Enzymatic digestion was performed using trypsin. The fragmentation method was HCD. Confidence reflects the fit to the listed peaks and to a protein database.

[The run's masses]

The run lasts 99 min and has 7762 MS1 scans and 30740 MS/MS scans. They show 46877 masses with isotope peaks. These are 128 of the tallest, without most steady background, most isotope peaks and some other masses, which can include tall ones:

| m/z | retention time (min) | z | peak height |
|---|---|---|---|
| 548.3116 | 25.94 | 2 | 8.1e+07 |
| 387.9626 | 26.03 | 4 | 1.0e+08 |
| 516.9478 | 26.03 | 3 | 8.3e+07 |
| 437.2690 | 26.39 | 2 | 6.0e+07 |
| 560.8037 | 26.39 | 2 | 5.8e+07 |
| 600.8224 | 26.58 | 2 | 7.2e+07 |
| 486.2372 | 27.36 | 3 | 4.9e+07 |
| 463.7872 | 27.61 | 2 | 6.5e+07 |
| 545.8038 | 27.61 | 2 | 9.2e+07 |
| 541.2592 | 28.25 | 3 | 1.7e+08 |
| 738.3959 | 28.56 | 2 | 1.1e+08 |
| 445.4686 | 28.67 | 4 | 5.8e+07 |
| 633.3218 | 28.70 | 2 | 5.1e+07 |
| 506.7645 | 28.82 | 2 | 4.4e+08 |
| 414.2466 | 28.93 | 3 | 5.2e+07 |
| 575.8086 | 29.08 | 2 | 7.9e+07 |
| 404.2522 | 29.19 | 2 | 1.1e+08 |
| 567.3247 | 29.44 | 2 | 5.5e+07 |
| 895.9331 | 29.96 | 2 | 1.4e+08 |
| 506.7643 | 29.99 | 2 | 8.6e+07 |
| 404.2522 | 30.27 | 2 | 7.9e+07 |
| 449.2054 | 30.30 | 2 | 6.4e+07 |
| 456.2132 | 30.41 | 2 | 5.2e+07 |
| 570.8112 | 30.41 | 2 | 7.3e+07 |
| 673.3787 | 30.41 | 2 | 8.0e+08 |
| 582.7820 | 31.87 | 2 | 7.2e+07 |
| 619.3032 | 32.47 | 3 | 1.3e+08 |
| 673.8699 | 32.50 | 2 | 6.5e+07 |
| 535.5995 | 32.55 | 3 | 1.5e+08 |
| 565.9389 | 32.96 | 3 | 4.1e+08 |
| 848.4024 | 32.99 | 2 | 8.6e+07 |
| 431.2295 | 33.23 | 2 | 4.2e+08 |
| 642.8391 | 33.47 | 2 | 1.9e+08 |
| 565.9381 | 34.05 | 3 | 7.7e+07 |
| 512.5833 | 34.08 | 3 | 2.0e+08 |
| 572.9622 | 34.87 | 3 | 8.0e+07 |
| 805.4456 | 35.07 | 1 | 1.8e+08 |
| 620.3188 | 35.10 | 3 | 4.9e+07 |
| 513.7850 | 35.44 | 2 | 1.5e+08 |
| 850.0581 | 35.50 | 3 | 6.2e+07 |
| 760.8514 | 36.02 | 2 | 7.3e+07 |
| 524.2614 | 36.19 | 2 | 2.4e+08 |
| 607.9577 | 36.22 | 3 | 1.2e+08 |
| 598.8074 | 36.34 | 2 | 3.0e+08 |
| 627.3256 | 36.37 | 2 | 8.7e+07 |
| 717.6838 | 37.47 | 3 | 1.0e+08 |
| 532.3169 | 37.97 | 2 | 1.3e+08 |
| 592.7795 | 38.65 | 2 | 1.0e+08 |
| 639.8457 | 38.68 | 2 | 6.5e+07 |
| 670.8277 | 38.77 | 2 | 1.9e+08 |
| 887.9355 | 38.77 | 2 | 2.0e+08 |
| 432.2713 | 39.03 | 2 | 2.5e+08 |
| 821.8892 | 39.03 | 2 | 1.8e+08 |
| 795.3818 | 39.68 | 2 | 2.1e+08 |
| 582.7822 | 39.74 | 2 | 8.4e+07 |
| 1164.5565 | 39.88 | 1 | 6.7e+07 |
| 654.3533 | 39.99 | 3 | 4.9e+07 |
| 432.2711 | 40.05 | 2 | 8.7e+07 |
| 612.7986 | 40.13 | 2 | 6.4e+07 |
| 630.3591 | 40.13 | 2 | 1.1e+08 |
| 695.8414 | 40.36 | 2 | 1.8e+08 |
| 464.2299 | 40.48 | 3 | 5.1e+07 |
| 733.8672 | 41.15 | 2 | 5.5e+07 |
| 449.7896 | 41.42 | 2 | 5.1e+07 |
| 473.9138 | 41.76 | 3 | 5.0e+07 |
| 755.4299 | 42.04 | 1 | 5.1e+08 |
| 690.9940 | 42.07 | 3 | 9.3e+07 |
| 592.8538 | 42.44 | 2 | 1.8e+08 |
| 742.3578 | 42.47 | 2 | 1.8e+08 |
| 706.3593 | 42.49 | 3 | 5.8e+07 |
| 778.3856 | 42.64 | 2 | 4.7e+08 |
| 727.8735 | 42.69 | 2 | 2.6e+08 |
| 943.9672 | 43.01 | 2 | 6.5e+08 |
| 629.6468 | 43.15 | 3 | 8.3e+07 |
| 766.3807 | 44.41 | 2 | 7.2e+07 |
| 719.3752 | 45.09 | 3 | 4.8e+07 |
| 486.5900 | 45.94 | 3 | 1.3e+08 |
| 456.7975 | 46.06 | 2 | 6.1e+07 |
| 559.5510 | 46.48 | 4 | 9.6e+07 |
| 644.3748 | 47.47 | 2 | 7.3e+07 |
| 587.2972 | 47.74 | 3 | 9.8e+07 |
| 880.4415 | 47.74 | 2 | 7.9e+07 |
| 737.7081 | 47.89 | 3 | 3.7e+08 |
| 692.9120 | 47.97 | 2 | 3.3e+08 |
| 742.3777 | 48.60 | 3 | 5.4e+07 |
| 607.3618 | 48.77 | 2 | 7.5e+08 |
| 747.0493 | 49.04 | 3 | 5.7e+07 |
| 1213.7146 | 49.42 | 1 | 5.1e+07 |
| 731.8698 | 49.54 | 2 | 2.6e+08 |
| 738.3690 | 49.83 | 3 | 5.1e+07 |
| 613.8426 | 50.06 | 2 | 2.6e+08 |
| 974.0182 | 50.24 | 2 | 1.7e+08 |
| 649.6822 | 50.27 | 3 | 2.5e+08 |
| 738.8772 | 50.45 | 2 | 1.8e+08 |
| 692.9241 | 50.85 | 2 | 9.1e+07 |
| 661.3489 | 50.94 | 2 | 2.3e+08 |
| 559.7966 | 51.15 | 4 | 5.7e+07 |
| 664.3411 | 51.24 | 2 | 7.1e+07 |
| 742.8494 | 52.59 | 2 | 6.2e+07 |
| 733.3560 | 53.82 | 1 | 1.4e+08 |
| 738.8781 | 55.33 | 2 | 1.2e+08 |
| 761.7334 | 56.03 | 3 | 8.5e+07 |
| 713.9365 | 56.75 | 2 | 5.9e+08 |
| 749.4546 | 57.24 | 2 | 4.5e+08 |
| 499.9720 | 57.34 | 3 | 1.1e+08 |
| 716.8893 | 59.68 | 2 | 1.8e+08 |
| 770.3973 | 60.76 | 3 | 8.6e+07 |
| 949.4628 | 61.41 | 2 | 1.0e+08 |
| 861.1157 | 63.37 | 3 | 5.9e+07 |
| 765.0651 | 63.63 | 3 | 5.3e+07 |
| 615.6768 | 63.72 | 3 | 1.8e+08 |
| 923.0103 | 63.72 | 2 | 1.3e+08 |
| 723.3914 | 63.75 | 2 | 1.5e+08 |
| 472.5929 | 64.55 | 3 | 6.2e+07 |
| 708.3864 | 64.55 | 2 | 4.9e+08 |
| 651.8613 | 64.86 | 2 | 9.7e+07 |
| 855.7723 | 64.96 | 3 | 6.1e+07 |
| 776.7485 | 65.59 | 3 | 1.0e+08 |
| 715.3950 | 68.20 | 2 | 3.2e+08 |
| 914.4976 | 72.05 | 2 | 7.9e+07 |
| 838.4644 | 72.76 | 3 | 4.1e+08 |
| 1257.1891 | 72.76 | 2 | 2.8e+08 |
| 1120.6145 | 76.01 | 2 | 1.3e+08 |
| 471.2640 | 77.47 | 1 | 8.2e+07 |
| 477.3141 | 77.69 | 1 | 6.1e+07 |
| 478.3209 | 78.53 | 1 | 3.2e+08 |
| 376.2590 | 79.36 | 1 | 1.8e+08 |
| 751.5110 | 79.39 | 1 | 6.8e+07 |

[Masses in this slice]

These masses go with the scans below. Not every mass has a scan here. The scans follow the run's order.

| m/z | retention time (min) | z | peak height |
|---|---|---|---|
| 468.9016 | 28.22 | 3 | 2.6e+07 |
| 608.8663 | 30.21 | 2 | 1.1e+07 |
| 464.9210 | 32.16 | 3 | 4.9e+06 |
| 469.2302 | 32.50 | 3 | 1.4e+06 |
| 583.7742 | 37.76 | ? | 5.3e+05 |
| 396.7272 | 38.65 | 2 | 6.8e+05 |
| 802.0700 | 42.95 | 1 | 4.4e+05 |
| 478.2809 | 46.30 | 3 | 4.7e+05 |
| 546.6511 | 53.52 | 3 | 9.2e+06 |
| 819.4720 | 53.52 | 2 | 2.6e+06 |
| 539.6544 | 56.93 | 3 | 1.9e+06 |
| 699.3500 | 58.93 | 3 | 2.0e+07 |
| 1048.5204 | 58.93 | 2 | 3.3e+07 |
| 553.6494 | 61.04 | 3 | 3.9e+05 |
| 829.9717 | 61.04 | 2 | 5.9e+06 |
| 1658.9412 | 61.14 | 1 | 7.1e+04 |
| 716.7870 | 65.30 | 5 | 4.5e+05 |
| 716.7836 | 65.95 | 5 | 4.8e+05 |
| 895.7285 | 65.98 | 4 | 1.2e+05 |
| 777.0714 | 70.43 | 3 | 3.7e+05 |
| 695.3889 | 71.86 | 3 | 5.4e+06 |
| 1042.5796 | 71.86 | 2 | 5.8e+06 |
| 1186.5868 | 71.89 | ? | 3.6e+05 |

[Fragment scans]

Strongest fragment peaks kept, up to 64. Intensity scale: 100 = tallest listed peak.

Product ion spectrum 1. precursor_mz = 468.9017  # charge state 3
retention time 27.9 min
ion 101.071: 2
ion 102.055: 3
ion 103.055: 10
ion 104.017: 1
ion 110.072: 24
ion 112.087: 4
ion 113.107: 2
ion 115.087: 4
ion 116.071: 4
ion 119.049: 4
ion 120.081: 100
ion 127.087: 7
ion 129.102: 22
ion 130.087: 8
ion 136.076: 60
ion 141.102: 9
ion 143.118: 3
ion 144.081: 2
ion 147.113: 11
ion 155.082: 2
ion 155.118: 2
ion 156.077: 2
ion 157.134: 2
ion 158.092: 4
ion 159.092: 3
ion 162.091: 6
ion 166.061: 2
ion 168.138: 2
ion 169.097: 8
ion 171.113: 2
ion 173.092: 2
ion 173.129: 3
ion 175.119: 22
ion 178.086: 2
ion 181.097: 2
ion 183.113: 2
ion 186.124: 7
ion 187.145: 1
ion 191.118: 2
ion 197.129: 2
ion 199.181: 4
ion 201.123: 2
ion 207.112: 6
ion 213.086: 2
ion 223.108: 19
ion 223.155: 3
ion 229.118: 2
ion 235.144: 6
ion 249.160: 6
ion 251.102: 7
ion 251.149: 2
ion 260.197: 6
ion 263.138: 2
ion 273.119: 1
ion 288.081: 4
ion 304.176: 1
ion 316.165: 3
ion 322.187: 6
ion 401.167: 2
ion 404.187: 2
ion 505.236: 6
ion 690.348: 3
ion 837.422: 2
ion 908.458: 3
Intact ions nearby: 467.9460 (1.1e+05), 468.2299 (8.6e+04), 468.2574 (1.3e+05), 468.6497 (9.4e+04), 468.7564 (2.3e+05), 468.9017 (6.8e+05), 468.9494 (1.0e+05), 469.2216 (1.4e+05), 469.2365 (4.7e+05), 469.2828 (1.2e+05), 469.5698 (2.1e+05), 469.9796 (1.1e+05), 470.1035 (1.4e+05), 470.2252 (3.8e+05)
ID: FSYVAFK[Carbamidomethyl]TNDR
Confidence: 0.75
Close rivals: anything else (0.25)
Fragment assignments: 112.09 (imm. R-NH3), 120.08 (imm. F), 136.08 (imm. Y), 143.12 (internal VA-CO), 158.09 (y1-NH3), 171.11 (internal VA), 175.12 (y1), 207.11 (a2), 223.11 (internal SY-CO), 235.14 (internal YV-CO), 251.10 (internal SY), 263.14 (internal YV), 273.12 (y2-NH3), 404.19 (y3), 505.24 (y4), 690.35 (y5), 837.42 (y6), 908.46 (y7)

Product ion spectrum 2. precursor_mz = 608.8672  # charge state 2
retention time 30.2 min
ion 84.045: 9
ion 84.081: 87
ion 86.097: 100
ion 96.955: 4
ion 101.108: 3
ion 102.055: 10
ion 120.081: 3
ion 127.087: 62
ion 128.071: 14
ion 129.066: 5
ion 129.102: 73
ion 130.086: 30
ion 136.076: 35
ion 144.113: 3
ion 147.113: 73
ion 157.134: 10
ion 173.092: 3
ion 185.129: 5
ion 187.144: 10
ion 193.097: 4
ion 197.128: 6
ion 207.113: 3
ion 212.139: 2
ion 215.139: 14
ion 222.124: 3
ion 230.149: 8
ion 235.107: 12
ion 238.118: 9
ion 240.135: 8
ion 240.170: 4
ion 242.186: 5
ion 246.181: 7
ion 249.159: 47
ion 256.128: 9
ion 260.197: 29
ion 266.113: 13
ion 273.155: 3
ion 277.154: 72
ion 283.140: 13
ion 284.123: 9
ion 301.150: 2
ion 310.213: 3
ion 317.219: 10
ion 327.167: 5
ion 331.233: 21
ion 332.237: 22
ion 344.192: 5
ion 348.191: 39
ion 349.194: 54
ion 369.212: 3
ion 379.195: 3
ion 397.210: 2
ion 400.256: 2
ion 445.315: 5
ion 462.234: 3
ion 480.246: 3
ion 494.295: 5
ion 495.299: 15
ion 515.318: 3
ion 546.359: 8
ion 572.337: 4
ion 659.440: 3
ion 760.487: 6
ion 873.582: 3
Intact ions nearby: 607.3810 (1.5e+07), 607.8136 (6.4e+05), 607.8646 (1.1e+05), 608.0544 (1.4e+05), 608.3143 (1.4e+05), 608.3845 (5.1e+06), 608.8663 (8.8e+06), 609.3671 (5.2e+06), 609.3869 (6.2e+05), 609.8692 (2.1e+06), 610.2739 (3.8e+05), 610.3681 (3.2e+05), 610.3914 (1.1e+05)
ID: unassigned

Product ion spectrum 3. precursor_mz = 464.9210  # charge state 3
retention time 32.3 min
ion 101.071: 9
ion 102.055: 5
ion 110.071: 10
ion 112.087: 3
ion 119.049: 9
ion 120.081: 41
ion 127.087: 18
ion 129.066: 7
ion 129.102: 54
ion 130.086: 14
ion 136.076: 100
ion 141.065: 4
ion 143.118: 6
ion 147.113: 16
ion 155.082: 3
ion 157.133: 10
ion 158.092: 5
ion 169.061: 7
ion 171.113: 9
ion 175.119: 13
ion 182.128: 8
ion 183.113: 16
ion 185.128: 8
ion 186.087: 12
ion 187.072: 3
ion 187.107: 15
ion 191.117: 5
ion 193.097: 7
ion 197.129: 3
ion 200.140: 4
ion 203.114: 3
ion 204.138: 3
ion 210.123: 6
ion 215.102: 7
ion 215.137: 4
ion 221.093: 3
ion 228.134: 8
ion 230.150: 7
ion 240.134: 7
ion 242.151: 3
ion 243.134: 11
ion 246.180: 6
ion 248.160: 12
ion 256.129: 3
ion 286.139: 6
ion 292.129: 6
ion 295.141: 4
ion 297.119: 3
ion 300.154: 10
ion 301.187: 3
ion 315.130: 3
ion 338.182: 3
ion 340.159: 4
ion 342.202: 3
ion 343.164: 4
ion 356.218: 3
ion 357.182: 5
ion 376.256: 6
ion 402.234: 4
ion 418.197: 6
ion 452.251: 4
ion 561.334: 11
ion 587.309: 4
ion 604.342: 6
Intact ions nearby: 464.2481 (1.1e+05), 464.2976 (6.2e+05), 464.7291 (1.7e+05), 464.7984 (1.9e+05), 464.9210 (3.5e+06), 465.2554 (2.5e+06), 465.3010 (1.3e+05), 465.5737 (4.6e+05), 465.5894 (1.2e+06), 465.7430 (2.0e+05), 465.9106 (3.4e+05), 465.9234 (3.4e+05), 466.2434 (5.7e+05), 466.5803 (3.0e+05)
ID: LADVAGYVGQK[Carbamyl]TK
Confidence: 0.80
Close rivals: anything else (0.20)
Fragment assignments: 101.07 (imm. Q), 129.10 (y1-H2O), 130.09 (y1-NH3), 136.08 (imm. Y), 147.11 (y1), 157.13 (a2), 185.13 (b2), 228.13 (internal VAG), 230.15 (y2-H2O), 248.16 (y2), 286.14 (internal ADV), 292.13 (internal AGY), 300.15 (b3), 343.16 (internal DVAG), 402.23 (y3-NH3), 452.25 (b5-H2O), 587.31 (y5-NH3), 604.34 (y5)

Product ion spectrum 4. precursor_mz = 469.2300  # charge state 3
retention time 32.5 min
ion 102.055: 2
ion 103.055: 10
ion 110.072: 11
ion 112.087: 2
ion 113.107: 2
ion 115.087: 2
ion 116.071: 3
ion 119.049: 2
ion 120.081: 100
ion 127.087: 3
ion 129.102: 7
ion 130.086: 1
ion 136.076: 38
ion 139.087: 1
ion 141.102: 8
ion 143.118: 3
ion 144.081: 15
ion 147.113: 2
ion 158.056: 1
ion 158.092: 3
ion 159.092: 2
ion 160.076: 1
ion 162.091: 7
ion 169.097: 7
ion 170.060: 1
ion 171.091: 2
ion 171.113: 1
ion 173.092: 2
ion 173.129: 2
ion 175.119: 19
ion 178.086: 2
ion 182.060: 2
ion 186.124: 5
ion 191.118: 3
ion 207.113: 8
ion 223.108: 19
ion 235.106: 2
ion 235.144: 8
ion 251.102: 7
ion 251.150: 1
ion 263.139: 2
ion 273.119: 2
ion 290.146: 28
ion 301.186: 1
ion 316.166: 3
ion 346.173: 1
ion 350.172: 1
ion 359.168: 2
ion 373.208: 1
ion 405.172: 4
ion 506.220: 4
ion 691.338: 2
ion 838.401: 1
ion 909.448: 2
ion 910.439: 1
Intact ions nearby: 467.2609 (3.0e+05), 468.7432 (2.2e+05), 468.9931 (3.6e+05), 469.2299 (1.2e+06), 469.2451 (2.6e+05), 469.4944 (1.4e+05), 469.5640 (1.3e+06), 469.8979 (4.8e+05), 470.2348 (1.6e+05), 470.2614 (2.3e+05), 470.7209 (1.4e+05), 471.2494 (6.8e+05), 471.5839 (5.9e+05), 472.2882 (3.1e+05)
ID: FSYVAFK[Carboxymethyl]TNDR
Confidence: 0.65
Close rivals: anything else (0.35)
Fragment assignments: 112.09 (imm. R-NH3), 120.08 (imm. F), 136.08 (imm. Y), 143.12 (internal VA-CO), 158.09 (y1-NH3), 171.11 (internal VA), 175.12 (y1), 207.11 (a2), 223.11 (internal SY-CO), 235.11 (b2), 235.14 (internal YV-CO), 251.10 (internal SY), 263.14 (internal YV), 273.12 (y2-NH3), 290.15 (y2), 346.17 (y5²⁺), 350.17 (internal SYV), 691.34 (y5), 838.40 (y6), 909.45 (y7)

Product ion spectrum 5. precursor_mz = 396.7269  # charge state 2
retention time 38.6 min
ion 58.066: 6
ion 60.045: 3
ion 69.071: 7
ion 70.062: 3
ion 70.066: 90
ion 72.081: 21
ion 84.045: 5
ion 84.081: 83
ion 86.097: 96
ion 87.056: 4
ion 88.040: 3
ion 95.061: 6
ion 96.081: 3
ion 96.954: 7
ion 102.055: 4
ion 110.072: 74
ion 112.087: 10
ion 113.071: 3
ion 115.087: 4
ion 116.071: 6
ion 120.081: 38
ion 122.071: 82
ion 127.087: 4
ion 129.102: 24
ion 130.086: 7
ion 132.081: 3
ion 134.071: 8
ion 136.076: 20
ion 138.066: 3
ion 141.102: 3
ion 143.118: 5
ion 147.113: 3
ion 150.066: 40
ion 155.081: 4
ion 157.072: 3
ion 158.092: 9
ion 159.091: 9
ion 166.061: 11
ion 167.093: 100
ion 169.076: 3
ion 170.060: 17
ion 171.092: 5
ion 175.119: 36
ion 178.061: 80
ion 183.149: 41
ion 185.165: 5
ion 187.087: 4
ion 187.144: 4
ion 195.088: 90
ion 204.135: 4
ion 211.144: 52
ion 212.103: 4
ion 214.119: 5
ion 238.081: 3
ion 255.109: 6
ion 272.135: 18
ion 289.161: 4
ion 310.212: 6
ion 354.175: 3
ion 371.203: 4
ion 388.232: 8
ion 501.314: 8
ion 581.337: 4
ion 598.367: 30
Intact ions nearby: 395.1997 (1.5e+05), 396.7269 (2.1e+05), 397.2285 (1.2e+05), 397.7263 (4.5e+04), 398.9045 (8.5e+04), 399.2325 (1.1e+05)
ID: GHPLVNR
Confidence: 0.99
Fragment assignments: 70.07 (imm. P), 72.08 (imm. V), 86.10 (imm. L/I), 87.06 (imm. N), 110.07 (imm. H), 112.09 (imm. R-NH3), 158.09 (y1-NH3), 167.09 (a2), 175.12 (y1), 183.15 (internal PL-CO), 195.09 (b2), 211.14 (internal PL), 214.12 (internal VN), 272.14 (y2-NH3), 289.16 (y2), 310.21 (internal PLV), 371.20 (y3-NH3), 388.23 (y3), 501.31 (y4), 581.34 (y5-NH3), 598.37 (y5)

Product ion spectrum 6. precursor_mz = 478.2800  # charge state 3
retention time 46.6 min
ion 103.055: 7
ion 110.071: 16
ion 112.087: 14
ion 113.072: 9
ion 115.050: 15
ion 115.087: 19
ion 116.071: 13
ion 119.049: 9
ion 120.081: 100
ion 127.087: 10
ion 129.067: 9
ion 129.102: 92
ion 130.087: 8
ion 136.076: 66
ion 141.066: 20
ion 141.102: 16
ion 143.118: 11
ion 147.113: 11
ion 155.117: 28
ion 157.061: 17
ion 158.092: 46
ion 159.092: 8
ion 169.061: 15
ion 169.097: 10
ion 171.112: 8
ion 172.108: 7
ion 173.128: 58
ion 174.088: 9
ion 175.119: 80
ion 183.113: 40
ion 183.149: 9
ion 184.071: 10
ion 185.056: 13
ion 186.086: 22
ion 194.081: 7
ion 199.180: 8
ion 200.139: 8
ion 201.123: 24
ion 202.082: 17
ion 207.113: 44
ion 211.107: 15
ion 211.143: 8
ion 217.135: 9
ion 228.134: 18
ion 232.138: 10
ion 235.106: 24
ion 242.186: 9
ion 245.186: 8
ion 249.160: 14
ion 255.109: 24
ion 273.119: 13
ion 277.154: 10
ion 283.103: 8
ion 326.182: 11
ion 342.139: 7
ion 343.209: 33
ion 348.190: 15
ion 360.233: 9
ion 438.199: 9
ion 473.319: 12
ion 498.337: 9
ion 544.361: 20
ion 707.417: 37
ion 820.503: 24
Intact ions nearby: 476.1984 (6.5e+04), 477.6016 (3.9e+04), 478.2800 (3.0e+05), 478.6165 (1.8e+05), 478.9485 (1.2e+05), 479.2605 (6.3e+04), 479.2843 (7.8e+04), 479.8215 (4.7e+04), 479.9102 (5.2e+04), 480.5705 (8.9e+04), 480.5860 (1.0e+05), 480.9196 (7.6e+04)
ID: LNANSIIYALKGR
Confidence: 0.50
Close rivals: LNANSILYALKGR (0.50)
Fragment assignments, assuming the first: 112.09 (imm. R-NH3), 136.08 (imm. Y), 158.09 (y1-NH3), 172.11 (y3-NH3²⁺), 175.12 (y1), 200.14 (a2), 211.11 (b2-NH3), 228.13 (b2), 232.14 (y2), 255.11 (internal ANS-H2O), 273.12 (internal ANS), 343.21 (y3-NH3), 348.19 (internal IYA), 360.23 (y3), 473.32 (y4), 544.36 (y5), 707.42 (y6), 820.50 (y7)

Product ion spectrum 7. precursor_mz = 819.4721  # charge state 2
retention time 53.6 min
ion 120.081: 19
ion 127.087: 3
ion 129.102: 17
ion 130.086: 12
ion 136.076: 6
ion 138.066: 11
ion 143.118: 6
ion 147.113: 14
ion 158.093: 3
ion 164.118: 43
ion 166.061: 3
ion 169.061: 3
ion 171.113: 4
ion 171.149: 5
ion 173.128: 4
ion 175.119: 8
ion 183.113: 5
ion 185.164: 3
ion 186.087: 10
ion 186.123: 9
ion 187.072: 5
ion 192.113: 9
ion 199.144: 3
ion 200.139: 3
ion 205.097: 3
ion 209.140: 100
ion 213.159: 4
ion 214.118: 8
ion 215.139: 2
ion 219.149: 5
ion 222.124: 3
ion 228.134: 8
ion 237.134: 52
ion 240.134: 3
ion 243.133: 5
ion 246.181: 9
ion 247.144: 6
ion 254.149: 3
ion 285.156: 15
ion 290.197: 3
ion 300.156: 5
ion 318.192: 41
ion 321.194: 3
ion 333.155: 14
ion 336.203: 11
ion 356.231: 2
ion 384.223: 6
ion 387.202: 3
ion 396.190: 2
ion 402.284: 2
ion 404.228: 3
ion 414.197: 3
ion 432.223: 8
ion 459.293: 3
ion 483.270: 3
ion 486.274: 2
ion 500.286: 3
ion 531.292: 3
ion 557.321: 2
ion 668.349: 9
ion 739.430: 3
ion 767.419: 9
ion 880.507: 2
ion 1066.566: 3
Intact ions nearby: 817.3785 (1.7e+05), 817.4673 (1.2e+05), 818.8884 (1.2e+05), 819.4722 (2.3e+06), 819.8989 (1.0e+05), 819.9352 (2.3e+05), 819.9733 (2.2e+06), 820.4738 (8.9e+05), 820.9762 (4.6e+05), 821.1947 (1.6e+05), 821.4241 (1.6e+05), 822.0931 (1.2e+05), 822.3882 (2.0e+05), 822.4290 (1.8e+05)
ID: HVVFGQVIEGLNVVK
Confidence: 0.99
Fragment assignments: 120.08 (imm. F), 129.10 (y1-H2O), 130.09 (y1-NH3), 143.12 (internal GL-CO), 147.11 (y1), 158.09 (internal GQ-CO), 169.06 (internal EG-H2O), 171.11 (internal GL), 171.15 (internal VV-CO), 185.16 (internal VI-CO), 186.09 (internal GQ), 186.12 (internal NV-CO), 187.07 (internal EG), 199.14 (internal VV), 200.14 (internal QV-CO), 205.10 (internal FG), 209.14 (a2), 213.16 (internal VI), 214.12 (internal NV), 215.14 (internal IE-CO), 219.15 (internal VF-CO), 228.13 (internal QV), 237.13 (b2), 243.13 (internal IE), 246.18 (y2), 247.14 (internal VF), 285.16 (internal GQV), 300.16 (internal IEG), 318.19 (b3-H2O), 333.16 (internal FGQ), 336.20 (b3), 384.22 (internal GLNV), 414.20 (internal EGLN), 432.22 (internal VFGQ), 459.29 (y4), 483.27 (b4), 668.35 (b6), 767.42 (b7), 880.51 (b8), 1066.57 (b10)

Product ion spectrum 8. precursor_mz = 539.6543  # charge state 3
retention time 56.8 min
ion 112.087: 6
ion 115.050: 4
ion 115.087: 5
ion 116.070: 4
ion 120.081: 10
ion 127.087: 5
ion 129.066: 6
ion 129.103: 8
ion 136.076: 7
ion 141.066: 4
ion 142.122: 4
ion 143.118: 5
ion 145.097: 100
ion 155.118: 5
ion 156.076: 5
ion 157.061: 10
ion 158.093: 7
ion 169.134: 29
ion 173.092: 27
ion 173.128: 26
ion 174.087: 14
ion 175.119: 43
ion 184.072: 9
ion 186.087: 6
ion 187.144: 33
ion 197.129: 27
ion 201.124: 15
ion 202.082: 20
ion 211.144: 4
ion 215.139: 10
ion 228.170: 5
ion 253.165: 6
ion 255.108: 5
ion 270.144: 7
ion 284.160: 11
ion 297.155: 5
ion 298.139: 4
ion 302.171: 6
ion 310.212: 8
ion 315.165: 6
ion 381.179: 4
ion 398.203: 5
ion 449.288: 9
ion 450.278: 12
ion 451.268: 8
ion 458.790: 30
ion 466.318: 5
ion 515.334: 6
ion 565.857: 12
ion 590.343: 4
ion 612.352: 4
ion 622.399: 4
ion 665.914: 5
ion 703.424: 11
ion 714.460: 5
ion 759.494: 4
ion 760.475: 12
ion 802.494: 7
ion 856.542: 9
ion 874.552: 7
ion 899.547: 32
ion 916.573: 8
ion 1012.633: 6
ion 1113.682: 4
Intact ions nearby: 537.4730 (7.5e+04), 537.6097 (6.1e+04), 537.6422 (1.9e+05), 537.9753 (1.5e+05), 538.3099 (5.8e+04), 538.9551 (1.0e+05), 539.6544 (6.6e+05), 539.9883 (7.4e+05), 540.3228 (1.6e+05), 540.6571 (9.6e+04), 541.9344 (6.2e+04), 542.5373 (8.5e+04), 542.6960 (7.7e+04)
ID: TANSLTLPVLRYLR
Confidence: 0.99
Fragment assignments: 112.09 (imm. R-NH3), 136.08 (imm. Y), 145.10 (a2), 158.09 (y1-NH3), 169.13 (internal PV-CO), 173.09 (b2), 173.13 (internal SL-CO), 174.09 (internal NS-CO), 175.12 (y1), 184.07 (internal NS-H2O), 186.09 (internal AN), 187.14 (internal LT-CO), 197.13 (internal PV), 201.12 (internal SL), 202.08 (internal NS), 211.14 (internal LP), 215.14 (internal LT), 284.16 (internal SLT-H2O), 297.16 (internal NSL-H2O), 302.17 (internal SLT), 310.21 (internal LPV), 315.17 (internal NSL), 450.28 (y7-NH3²⁺), 451.27 (y3), 458.79 (y7²⁺), 466.32 (internal PVLR), 515.33 (y8²⁺), 565.86 (y9²⁺), 590.34 (y4-NH3), 622.40 (y10²⁺), 665.91 (y11²⁺), 703.42 (y5-NH3), 802.49 (y6-NH3), 899.55 (y7-NH3), 916.57 (y7), 1012.63 (y8-NH3), 1113.68 (y9-NH3)

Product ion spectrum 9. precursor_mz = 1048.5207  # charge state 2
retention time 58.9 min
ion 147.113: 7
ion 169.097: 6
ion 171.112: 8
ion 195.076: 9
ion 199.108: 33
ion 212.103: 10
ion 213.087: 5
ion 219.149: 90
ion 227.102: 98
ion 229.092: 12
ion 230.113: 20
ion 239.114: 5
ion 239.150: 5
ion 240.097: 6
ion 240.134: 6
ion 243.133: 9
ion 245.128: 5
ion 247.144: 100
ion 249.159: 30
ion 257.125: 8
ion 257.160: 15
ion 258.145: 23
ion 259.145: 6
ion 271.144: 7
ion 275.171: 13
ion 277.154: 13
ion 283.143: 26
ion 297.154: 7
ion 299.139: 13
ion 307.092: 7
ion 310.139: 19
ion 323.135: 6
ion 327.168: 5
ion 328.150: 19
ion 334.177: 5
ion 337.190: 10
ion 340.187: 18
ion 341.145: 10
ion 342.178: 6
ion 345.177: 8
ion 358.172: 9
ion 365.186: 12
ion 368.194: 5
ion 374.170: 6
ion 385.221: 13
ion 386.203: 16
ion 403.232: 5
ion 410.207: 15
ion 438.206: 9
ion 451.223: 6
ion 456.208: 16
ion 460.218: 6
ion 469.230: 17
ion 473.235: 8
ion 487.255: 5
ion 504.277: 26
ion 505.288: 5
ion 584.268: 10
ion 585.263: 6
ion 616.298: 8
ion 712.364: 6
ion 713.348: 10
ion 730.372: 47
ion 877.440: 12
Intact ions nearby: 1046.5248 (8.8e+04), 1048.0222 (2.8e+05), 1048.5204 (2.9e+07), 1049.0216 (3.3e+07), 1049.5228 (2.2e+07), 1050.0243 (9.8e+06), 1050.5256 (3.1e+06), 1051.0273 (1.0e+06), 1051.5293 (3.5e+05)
ID: VFYLGGNPEIEFPETQQK
Confidence: 0.90
Fragment assignments: 147.11 (y1), 219.15 (a2), 229.09 (internal GGN), 247.14 (b2), 257.16 (y2-H2O), 258.15 (y2-NH3), 275.17 (y2), 310.14 (internal PET-H2O), 323.14 (internal NPE-H2O), 328.15 (internal PET), 334.18 (internal YLG), 340.19 (internal PEI), 341.15 (internal NPE), 342.18 (internal LGGN), 358.17 (internal TQQ), 374.17 (internal EFP), 385.22 (y3-H2O), 386.20 (y3-NH3), 403.23 (y3), 410.21 (b3), 456.21 (internal PETQ), 469.23 (internal PEIE), 487.26 (y4-NH3), 504.28 (y4), 584.27 (internal PETQQ), 616.30 (y5-NH3), 712.36 (y6-H2O), 713.35 (y6-NH3), 730.37 (y6), 877.44 (y7)

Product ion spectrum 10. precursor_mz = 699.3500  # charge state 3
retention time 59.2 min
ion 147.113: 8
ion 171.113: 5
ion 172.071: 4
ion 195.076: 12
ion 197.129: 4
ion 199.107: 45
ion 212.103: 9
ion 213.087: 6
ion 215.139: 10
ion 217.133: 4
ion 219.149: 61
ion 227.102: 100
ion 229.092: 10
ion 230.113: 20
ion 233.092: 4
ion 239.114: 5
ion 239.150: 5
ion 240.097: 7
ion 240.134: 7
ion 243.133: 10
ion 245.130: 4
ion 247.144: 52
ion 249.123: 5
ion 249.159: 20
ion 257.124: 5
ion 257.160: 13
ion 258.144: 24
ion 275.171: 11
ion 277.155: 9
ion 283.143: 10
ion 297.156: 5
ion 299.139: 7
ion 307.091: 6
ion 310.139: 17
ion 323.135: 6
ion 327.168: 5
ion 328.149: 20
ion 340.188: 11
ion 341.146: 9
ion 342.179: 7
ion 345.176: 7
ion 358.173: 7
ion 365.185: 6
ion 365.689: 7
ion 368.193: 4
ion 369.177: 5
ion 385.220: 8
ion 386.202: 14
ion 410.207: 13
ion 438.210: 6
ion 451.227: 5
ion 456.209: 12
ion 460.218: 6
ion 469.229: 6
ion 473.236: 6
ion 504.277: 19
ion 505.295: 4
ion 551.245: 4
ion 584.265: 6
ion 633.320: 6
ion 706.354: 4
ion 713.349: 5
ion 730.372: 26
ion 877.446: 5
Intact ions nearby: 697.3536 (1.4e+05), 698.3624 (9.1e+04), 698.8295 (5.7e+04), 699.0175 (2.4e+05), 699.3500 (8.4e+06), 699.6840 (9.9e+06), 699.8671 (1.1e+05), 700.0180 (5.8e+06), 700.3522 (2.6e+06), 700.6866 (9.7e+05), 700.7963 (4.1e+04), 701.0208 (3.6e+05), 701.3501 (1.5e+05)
Same neutral mass as scan 9, at another charge and at about the same time. Recurring here: that scan's b2, b3, y1, y2, y4, y6 and y7.
ID: VFYLGGNPEIEFPETQQK
Confidence: 0.90
Fragment assignments: 147.11 (y1), 219.15 (a2), 229.09 (internal GGN), 247.14 (b2), 257.16 (y2-H2O), 258.14 (y2-NH3), 275.17 (y2), 310.14 (internal PET-H2O), 323.14 (internal NPE-H2O), 328.15 (internal PET), 340.19 (internal PEI), 341.15 (internal NPE), 342.18 (internal LGGN), 358.17 (internal TQQ), 365.69 (y6²⁺), 385.22 (y3-H2O), 386.20 (y3-NH3), 410.21 (b3), 456.21 (internal PETQ), 469.23 (internal PEIE), 504.28 (y4), 584.27 (internal PETQQ), 633.32 (y5), 713.35 (y6-NH3), 730.37 (y6), 877.45 (y7)

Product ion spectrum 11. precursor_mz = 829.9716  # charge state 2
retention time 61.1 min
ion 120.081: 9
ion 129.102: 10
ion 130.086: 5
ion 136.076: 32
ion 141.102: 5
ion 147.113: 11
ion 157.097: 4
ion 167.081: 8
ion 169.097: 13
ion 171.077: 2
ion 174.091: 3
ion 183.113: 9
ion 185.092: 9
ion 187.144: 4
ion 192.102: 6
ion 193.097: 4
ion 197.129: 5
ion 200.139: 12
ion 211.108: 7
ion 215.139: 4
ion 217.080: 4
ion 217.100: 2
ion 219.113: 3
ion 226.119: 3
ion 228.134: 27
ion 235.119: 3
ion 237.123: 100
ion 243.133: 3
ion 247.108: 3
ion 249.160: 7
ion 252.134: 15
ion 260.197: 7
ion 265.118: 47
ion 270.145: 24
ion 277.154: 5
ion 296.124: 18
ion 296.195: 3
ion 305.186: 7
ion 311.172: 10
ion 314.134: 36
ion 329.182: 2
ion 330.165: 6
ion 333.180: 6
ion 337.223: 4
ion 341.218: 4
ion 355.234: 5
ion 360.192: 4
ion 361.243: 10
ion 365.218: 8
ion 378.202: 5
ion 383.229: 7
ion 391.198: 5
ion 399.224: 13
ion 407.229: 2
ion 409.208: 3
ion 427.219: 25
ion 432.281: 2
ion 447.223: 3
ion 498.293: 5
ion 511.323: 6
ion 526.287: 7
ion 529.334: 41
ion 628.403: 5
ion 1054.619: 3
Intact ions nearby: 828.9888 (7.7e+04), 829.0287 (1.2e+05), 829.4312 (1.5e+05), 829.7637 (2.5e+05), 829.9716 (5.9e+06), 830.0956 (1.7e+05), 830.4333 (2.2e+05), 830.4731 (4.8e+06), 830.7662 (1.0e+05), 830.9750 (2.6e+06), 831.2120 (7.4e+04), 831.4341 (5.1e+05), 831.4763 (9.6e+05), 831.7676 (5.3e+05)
ID: TYLNLPSEIVPATLK
Confidence: 0.99
Fragment assignments: 129.10 (y1-H2O), 130.09 (y1-NH3), 136.08 (imm. Y), 141.10 (internal PA-CO), 147.11 (y1), 157.10 (internal PS-CO), 167.08 (internal PS-H2O), 169.10 (internal PA), 185.09 (internal PS), 187.14 (internal TL-CO), 197.13 (internal VP), 200.14 (internal LN-CO), 215.14 (internal TL), 228.13 (internal LN), 237.12 (a2), 243.13 (internal EI), 247.11 (b2-H2O), 249.16 (internal YL-CO), 252.13 (internal PAT-H2O), 260.20 (y2), 265.12 (b2), 270.15 (internal PAT), 277.15 (internal YL), 296.12 (internal PSE-H2O), 314.13 (internal PSE), 330.17 (internal SEI), 341.22 (internal LNL), 360.19 (b3-H2O), 361.24 (y3), 378.20 (b3), 383.23 (internal PATL), 391.20 (internal YLN), 427.22 (internal LPSE), 432.28 (y4), 511.32 (y5-H2O), 526.29 (internal PSEIV), 529.33 (y5), 628.40 (y6), 1054.62 (y10)

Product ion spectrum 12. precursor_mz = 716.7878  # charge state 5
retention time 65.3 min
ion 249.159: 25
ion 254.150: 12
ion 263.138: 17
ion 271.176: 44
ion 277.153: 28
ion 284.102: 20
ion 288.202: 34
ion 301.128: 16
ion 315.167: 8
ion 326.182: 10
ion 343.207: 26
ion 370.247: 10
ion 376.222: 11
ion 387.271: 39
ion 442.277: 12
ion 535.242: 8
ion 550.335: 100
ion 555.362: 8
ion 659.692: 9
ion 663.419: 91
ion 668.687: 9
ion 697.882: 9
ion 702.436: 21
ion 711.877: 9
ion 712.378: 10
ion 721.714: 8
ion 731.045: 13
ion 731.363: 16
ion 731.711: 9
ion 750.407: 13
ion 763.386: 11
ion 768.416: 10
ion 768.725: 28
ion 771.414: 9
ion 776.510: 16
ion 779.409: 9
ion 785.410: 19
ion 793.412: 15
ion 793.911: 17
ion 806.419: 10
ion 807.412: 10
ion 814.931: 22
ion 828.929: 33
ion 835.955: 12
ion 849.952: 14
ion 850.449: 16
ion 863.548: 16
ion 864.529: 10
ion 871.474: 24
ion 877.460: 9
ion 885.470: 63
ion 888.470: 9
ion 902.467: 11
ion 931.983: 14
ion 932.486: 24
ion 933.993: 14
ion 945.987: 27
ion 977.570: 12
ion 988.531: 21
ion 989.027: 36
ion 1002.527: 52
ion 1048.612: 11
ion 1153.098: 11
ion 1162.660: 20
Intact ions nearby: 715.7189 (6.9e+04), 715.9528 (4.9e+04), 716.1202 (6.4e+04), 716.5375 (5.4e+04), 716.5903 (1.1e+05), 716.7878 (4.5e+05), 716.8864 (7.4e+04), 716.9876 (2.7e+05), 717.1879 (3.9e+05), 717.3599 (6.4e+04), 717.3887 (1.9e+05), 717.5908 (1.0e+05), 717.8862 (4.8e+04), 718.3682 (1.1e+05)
ID: LSAEYVRLYRNGIYAPHWNINANSLLYVIR as its M+1 isotope
Confidence: 0.98
Fragment assignments: 249.16 (internal LY-CO), 254.15 (b3-H2O), 263.14 (internal YV), 271.18 (y2-NH3), 277.15 (internal LY), 288.20 (y2), 301.13 (internal WN), 315.17 (internal NSL), 370.25 (y3-NH3), 376.22 (internal LYV), 387.27 (y3), 535.24 (internal PHWN), 550.34 (y4), 663.42 (y5), 668.69 (b17³⁺), 711.88 (b12²⁺), 712.38 (b12²⁺ M+1), 768.42 (b13²⁺), 768.73 (b19³⁺), 776.51 (y6), 806.42 (b20³⁺), 849.95 (b14²⁺), 850.45 (b14²⁺ M+1), 885.47 (b15²⁺), 932.49 (y16-NH3²⁺), 933.99 (b16²⁺), 977.57 (y8), 1002.53 (b17²⁺), 1048.61 (y9), 1162.66 (y10)

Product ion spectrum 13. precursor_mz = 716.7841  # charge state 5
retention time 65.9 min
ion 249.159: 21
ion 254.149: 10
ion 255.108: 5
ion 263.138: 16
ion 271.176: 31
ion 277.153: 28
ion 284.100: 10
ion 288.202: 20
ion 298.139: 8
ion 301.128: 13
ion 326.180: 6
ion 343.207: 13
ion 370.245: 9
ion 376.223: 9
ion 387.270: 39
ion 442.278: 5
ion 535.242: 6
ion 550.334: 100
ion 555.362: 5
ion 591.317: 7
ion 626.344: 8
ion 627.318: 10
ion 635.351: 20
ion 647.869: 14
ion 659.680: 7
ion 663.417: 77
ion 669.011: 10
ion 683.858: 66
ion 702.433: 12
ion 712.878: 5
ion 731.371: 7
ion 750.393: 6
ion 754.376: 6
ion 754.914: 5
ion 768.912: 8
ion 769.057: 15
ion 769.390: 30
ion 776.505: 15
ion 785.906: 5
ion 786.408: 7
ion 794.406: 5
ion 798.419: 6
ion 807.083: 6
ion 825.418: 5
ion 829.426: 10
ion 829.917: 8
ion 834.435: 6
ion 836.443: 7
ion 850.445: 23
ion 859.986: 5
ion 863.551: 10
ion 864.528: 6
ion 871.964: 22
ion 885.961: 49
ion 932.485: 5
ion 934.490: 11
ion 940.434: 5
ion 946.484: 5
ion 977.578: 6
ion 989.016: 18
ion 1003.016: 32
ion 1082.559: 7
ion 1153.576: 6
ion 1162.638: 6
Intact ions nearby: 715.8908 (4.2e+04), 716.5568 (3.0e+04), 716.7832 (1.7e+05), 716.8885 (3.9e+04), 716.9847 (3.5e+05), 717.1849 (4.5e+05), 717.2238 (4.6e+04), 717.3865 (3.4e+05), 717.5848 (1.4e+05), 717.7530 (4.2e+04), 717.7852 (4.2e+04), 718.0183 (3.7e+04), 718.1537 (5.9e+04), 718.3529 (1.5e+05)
ID: LSAEYVRLYRN[Deamidated]GIYAPHWNINANSLLYVIR
Confidence: 0.98
Fragment assignments: 249.16 (internal LY-CO), 254.15 (b3-H2O), 263.14 (internal YV), 271.18 (y2-NH3), 277.15 (internal LY), 288.20 (y2), 301.13 (internal WN), 370.25 (y3-NH3), 376.22 (internal LYV), 387.27 (y3), 535.24 (internal PHWN), 550.33 (y4), 626.34 (b10²⁺), 663.42 (y5), 669.01 (b17³⁺), 683.86 (b11²⁺), 768.91 (b13²⁺), 769.06 (b19³⁺), 769.39 (b19³⁺ M+1), 776.51 (y6), 850.45 (b14²⁺), 885.96 (b15²⁺), 932.49 (y16-NH3²⁺), 934.49 (b16²⁺), 977.58 (y8), 1003.02 (b17²⁺)

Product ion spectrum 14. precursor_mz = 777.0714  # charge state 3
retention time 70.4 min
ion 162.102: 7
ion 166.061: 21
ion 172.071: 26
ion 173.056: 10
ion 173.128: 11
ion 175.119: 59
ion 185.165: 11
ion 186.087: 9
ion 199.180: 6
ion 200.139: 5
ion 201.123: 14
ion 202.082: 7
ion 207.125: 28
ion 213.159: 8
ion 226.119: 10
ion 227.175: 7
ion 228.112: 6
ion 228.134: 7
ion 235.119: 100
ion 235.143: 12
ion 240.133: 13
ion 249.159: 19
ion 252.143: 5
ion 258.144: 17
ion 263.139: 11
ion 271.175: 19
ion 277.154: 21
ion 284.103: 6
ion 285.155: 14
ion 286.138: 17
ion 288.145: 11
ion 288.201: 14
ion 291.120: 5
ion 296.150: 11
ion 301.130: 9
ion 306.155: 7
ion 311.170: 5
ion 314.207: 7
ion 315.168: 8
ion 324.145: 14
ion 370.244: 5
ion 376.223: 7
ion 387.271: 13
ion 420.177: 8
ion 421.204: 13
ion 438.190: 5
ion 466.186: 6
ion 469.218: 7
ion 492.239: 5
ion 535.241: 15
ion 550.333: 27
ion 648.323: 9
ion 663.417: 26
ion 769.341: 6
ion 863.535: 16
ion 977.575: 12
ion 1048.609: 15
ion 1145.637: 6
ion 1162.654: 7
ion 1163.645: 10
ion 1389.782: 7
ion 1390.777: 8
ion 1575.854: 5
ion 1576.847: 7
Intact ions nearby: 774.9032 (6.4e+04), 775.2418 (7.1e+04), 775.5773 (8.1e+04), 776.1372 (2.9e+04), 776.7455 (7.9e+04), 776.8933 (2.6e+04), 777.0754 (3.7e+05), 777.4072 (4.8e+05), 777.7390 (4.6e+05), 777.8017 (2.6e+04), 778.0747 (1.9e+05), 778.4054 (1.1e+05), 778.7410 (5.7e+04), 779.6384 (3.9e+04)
ID: NGIYAPHWNNNANSLLYVIR
Confidence: 0.90
Fragment assignments: 172.07 (b2), 175.12 (y1), 271.18 (y2-NH3), 285.16 (b3), 288.20 (y2), 306.16 (internal APH), 314.21 (internal SLL), 315.17 (internal NSL), 370.24 (y3-NH3), 376.22 (internal LYV), 387.27 (y3), 438.19 (internal HWN), 469.22 (internal YAPH), 535.24 (internal PHWN), 550.33 (y4), 663.42 (y5), 863.54 (y7), 977.58 (y8), 1048.61 (y9), 1145.64 (y10-NH3), 1162.65 (y10)

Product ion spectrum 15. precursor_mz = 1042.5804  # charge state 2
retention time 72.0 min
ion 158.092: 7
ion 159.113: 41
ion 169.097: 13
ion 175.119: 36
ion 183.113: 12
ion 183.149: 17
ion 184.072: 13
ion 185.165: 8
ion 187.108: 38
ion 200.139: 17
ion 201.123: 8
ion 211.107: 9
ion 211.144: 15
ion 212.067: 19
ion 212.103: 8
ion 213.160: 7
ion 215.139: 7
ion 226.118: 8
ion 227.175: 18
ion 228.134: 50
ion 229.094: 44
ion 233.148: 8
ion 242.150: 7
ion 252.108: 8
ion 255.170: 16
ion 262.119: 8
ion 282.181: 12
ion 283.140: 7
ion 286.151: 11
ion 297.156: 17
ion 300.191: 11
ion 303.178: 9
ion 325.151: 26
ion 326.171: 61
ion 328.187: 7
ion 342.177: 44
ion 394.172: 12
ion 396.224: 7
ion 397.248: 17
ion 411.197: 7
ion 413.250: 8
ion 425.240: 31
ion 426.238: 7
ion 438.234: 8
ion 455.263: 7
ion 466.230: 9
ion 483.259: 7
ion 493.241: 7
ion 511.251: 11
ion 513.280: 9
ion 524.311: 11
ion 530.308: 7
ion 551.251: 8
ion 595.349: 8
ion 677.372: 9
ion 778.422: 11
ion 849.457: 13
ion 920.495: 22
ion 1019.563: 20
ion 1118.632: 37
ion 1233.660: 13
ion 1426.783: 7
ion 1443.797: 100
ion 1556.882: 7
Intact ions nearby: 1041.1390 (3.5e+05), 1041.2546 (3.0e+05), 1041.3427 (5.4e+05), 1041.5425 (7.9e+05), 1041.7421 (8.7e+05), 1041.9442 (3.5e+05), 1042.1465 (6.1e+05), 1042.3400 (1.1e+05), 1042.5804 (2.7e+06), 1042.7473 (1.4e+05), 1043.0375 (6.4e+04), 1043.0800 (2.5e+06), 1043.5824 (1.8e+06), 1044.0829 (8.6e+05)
ID: SVINNLPLDVVAATFNLQR
Confidence: 0.99
Fragment assignments: 158.09 (y1-NH3), 159.11 (a2), 169.10 (b2-H2O), 175.12 (y1), 183.15 (internal LP-CO), 185.17 (internal VI-CO), 187.11 (b2), 200.14 (internal IN-CO), 211.14 (internal LP), 213.16 (internal VI), 228.13 (internal IN), 229.09 (internal NN), 242.15 (internal LQ), 262.12 (internal FN), 282.18 (b3-H2O), 286.15 (y2-NH3), 300.19 (b3), 303.18 (y2), 326.17 (internal PLD), 328.19 (internal LDV), 342.18 (internal INN), 396.22 (b4-H2O), 425.24 (internal PLDV), 455.26 (internal INNL), 511.25 (b5-NH3), 513.28 (y4-NH3), 524.31 (internal PLDVV), 530.31 (y4), 595.35 (internal PLDVVA), 677.37 (y5), 778.42 (y6), 849.46 (y7), 920.50 (y8), 1019.56 (y9), 1118.63 (y10), 1233.66 (y11), 1443.80 (y13), 1556.88 (y14)

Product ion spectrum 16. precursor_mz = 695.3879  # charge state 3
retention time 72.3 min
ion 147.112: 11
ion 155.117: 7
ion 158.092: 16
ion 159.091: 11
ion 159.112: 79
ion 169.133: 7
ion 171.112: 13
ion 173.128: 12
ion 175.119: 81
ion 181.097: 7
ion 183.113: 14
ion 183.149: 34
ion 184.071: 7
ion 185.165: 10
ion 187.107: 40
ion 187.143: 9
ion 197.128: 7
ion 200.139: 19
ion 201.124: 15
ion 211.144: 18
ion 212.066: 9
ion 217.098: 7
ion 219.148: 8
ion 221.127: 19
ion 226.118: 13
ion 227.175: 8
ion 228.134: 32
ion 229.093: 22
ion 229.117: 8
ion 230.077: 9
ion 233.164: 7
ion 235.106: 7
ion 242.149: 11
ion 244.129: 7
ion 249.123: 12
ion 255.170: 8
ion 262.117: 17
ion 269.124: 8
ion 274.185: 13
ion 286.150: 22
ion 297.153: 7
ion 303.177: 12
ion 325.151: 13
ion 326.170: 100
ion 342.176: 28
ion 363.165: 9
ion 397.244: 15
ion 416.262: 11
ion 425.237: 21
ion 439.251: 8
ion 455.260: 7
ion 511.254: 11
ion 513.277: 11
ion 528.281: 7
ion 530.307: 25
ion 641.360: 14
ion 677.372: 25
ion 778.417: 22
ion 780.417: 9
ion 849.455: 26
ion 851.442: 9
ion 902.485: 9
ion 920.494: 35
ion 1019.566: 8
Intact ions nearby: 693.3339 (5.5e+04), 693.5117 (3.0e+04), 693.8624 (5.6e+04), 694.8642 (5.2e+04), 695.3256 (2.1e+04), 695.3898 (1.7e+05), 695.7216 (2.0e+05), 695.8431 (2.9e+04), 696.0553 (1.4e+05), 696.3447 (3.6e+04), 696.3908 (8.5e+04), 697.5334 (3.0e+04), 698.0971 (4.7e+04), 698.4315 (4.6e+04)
The same neutral mass as scan 15, at another charge and at about the same time. The peaks in common include that scan's y1, y2, y4, y5, y6, y7, y8 and y9.
ID: SVINNLPLDVVAATFNLQR
Confidence: 0.99
Fragment assignments: 158.09 (y1-NH3), 159.11 (a2), 171.11 (internal VA), 175.12 (y1), 183.15 (internal LP-CO), 187.11 (b2), 200.14 (internal IN-CO), 201.12 (internal LD-CO), 211.14 (internal LP), 221.13 (internal TF-CO), 226.12 (internal AAT-H2O), 228.13 (internal IN), 229.09 (internal NN), 229.12 (internal LD), 242.15 (internal LQ), 244.13 (internal AAT), 249.12 (internal TF), 262.12 (internal FN), 286.15 (y2-NH3), 303.18 (y2), 326.17 (internal PLD), 342.18 (internal INN), 363.17 (internal TFN), 416.26 (y3), 425.24 (y7²⁺), 439.25 (internal LPLD), 455.26 (internal INNL), 511.25 (b5-NH3), 513.28 (y4-NH3), 528.28 (b5), 530.31 (y4), 641.36 (b6), 677.37 (y5), 778.42 (y6), 849.46 (y7), 902.49 (y8-H2O), 920.49 (y8), 1019.57 (y9)

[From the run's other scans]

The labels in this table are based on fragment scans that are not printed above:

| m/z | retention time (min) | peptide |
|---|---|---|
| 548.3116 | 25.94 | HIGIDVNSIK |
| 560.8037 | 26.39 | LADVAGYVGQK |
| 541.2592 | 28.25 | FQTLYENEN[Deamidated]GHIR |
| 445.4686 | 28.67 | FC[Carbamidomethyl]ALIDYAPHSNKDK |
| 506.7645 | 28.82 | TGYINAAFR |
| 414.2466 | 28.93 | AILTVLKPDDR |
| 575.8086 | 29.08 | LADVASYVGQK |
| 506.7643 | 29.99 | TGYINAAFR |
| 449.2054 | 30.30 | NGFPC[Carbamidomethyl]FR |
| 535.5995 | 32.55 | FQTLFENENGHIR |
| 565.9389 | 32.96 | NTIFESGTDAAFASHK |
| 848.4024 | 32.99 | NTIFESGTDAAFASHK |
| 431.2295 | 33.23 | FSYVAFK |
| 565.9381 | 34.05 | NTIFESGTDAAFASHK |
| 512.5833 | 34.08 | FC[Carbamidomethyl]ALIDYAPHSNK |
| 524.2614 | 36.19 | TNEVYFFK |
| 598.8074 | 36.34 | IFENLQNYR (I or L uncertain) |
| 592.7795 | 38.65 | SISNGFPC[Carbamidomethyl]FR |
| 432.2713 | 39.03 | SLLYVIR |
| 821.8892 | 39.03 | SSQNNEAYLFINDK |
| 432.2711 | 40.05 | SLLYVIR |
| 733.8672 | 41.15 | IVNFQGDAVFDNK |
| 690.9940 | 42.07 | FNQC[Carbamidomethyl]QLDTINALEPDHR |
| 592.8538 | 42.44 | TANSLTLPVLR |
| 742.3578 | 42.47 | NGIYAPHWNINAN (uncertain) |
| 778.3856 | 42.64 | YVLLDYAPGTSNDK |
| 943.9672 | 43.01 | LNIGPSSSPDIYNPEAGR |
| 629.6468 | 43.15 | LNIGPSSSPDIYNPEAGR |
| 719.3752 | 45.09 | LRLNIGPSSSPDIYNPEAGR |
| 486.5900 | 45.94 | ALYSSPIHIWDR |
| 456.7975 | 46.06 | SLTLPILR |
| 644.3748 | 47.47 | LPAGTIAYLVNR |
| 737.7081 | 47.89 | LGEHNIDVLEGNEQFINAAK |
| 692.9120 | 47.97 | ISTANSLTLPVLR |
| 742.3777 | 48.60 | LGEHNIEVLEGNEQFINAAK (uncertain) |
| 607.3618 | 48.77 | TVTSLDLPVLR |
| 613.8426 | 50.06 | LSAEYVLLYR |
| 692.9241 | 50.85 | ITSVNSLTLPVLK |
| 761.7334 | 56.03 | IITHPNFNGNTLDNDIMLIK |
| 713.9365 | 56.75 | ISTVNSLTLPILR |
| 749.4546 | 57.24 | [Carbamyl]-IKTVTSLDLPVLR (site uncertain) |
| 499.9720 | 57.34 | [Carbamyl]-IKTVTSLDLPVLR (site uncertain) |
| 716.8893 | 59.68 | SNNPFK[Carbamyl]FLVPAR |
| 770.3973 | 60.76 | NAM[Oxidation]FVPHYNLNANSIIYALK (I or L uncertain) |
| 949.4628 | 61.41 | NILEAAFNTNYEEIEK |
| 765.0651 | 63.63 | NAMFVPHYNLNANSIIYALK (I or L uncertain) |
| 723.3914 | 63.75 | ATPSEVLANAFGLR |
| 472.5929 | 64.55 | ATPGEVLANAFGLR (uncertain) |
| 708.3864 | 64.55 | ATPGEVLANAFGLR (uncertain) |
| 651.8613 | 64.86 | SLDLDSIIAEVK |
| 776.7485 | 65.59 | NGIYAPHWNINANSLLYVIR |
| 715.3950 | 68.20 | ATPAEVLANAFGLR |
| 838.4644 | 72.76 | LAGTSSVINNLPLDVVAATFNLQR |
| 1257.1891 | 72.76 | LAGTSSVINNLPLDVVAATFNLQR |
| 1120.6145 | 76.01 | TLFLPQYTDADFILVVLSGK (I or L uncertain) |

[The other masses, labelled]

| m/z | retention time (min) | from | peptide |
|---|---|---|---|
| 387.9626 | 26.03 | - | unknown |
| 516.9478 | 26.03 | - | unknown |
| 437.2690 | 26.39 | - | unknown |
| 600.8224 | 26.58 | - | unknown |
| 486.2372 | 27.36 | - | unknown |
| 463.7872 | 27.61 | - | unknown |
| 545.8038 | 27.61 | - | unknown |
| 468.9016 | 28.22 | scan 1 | FSYVAFK[Carbamidomethyl]TNDR (uncertain) |
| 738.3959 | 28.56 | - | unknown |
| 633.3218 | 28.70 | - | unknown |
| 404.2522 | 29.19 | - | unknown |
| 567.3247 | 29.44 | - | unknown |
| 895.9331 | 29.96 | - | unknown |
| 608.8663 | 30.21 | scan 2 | unknown |
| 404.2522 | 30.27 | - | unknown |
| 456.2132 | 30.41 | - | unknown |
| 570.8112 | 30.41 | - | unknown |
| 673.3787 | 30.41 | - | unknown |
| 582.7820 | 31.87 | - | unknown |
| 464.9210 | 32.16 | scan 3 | LADVAGYVGQK[Carbamyl]TK (uncertain) |
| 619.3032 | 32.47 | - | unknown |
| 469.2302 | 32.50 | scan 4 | FSYVAFK[Carboxymethyl]TNDR (uncertain) |
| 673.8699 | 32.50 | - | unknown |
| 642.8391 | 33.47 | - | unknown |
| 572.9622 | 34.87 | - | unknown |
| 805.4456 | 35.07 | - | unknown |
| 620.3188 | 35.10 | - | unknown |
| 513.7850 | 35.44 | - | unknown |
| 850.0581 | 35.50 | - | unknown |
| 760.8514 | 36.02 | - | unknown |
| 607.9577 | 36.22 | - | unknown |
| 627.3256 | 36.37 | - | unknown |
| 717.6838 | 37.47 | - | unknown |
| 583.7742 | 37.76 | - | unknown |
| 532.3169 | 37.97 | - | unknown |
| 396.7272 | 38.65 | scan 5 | GHPLVNR |
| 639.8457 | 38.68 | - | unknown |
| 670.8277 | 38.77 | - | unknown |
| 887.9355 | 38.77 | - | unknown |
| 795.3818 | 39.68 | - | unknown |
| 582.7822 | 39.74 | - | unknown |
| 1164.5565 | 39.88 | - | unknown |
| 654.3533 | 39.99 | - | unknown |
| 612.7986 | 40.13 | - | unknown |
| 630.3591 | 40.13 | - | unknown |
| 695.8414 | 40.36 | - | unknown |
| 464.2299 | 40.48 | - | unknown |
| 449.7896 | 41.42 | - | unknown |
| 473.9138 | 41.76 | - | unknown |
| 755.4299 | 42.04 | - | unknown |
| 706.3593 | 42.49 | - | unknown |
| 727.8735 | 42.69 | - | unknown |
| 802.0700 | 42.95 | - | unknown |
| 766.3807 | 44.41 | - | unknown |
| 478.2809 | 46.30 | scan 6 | LNANSIIYALKGR (I or L uncertain) |
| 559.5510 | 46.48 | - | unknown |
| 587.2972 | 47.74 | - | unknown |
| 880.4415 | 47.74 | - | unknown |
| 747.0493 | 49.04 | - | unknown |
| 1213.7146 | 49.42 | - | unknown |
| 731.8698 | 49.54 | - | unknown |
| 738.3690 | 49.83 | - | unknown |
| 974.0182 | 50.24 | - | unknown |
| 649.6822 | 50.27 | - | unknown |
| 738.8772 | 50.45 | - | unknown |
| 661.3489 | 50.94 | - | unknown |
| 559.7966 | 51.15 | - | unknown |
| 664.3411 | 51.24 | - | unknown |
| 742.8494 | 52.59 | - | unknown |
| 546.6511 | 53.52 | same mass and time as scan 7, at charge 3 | HVVFGQVIEGLNVVK |
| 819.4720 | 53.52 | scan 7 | HVVFGQVIEGLNVVK |
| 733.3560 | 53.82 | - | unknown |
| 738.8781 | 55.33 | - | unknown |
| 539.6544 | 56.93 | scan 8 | TANSLTLPVLRYLR |
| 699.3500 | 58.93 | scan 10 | VFYLGGNPEIEFPETQQK |
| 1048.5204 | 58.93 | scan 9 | VFYLGGNPEIEFPETQQK |
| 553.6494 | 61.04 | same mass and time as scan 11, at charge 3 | TYLNLPSEIVPATLK |
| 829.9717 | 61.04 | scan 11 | TYLNLPSEIVPATLK |
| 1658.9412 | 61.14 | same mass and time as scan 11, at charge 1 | TYLNLPSEIVPATLK |
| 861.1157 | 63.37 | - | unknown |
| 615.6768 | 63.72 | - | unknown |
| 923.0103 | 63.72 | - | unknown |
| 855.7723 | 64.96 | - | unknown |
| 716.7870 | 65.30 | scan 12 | LSAEYVRLYRNGIYAPHWNINANSLLYVIR as its M+1 isotope |
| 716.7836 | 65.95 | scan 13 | LSAEYVRLYRN[Deamidated]GIYAPHWNINANSLLYVIR |
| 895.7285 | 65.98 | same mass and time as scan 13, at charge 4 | LSAEYVRLYRN[Deamidated]GIYAPHWNINANSLLYVIR |
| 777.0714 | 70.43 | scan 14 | NGIYAPHWNNNANSLLYVIR |
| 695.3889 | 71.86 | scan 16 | SVINNLPLDVVAATFNLQR |
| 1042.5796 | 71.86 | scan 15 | SVINNLPLDVVAATFNLQR |
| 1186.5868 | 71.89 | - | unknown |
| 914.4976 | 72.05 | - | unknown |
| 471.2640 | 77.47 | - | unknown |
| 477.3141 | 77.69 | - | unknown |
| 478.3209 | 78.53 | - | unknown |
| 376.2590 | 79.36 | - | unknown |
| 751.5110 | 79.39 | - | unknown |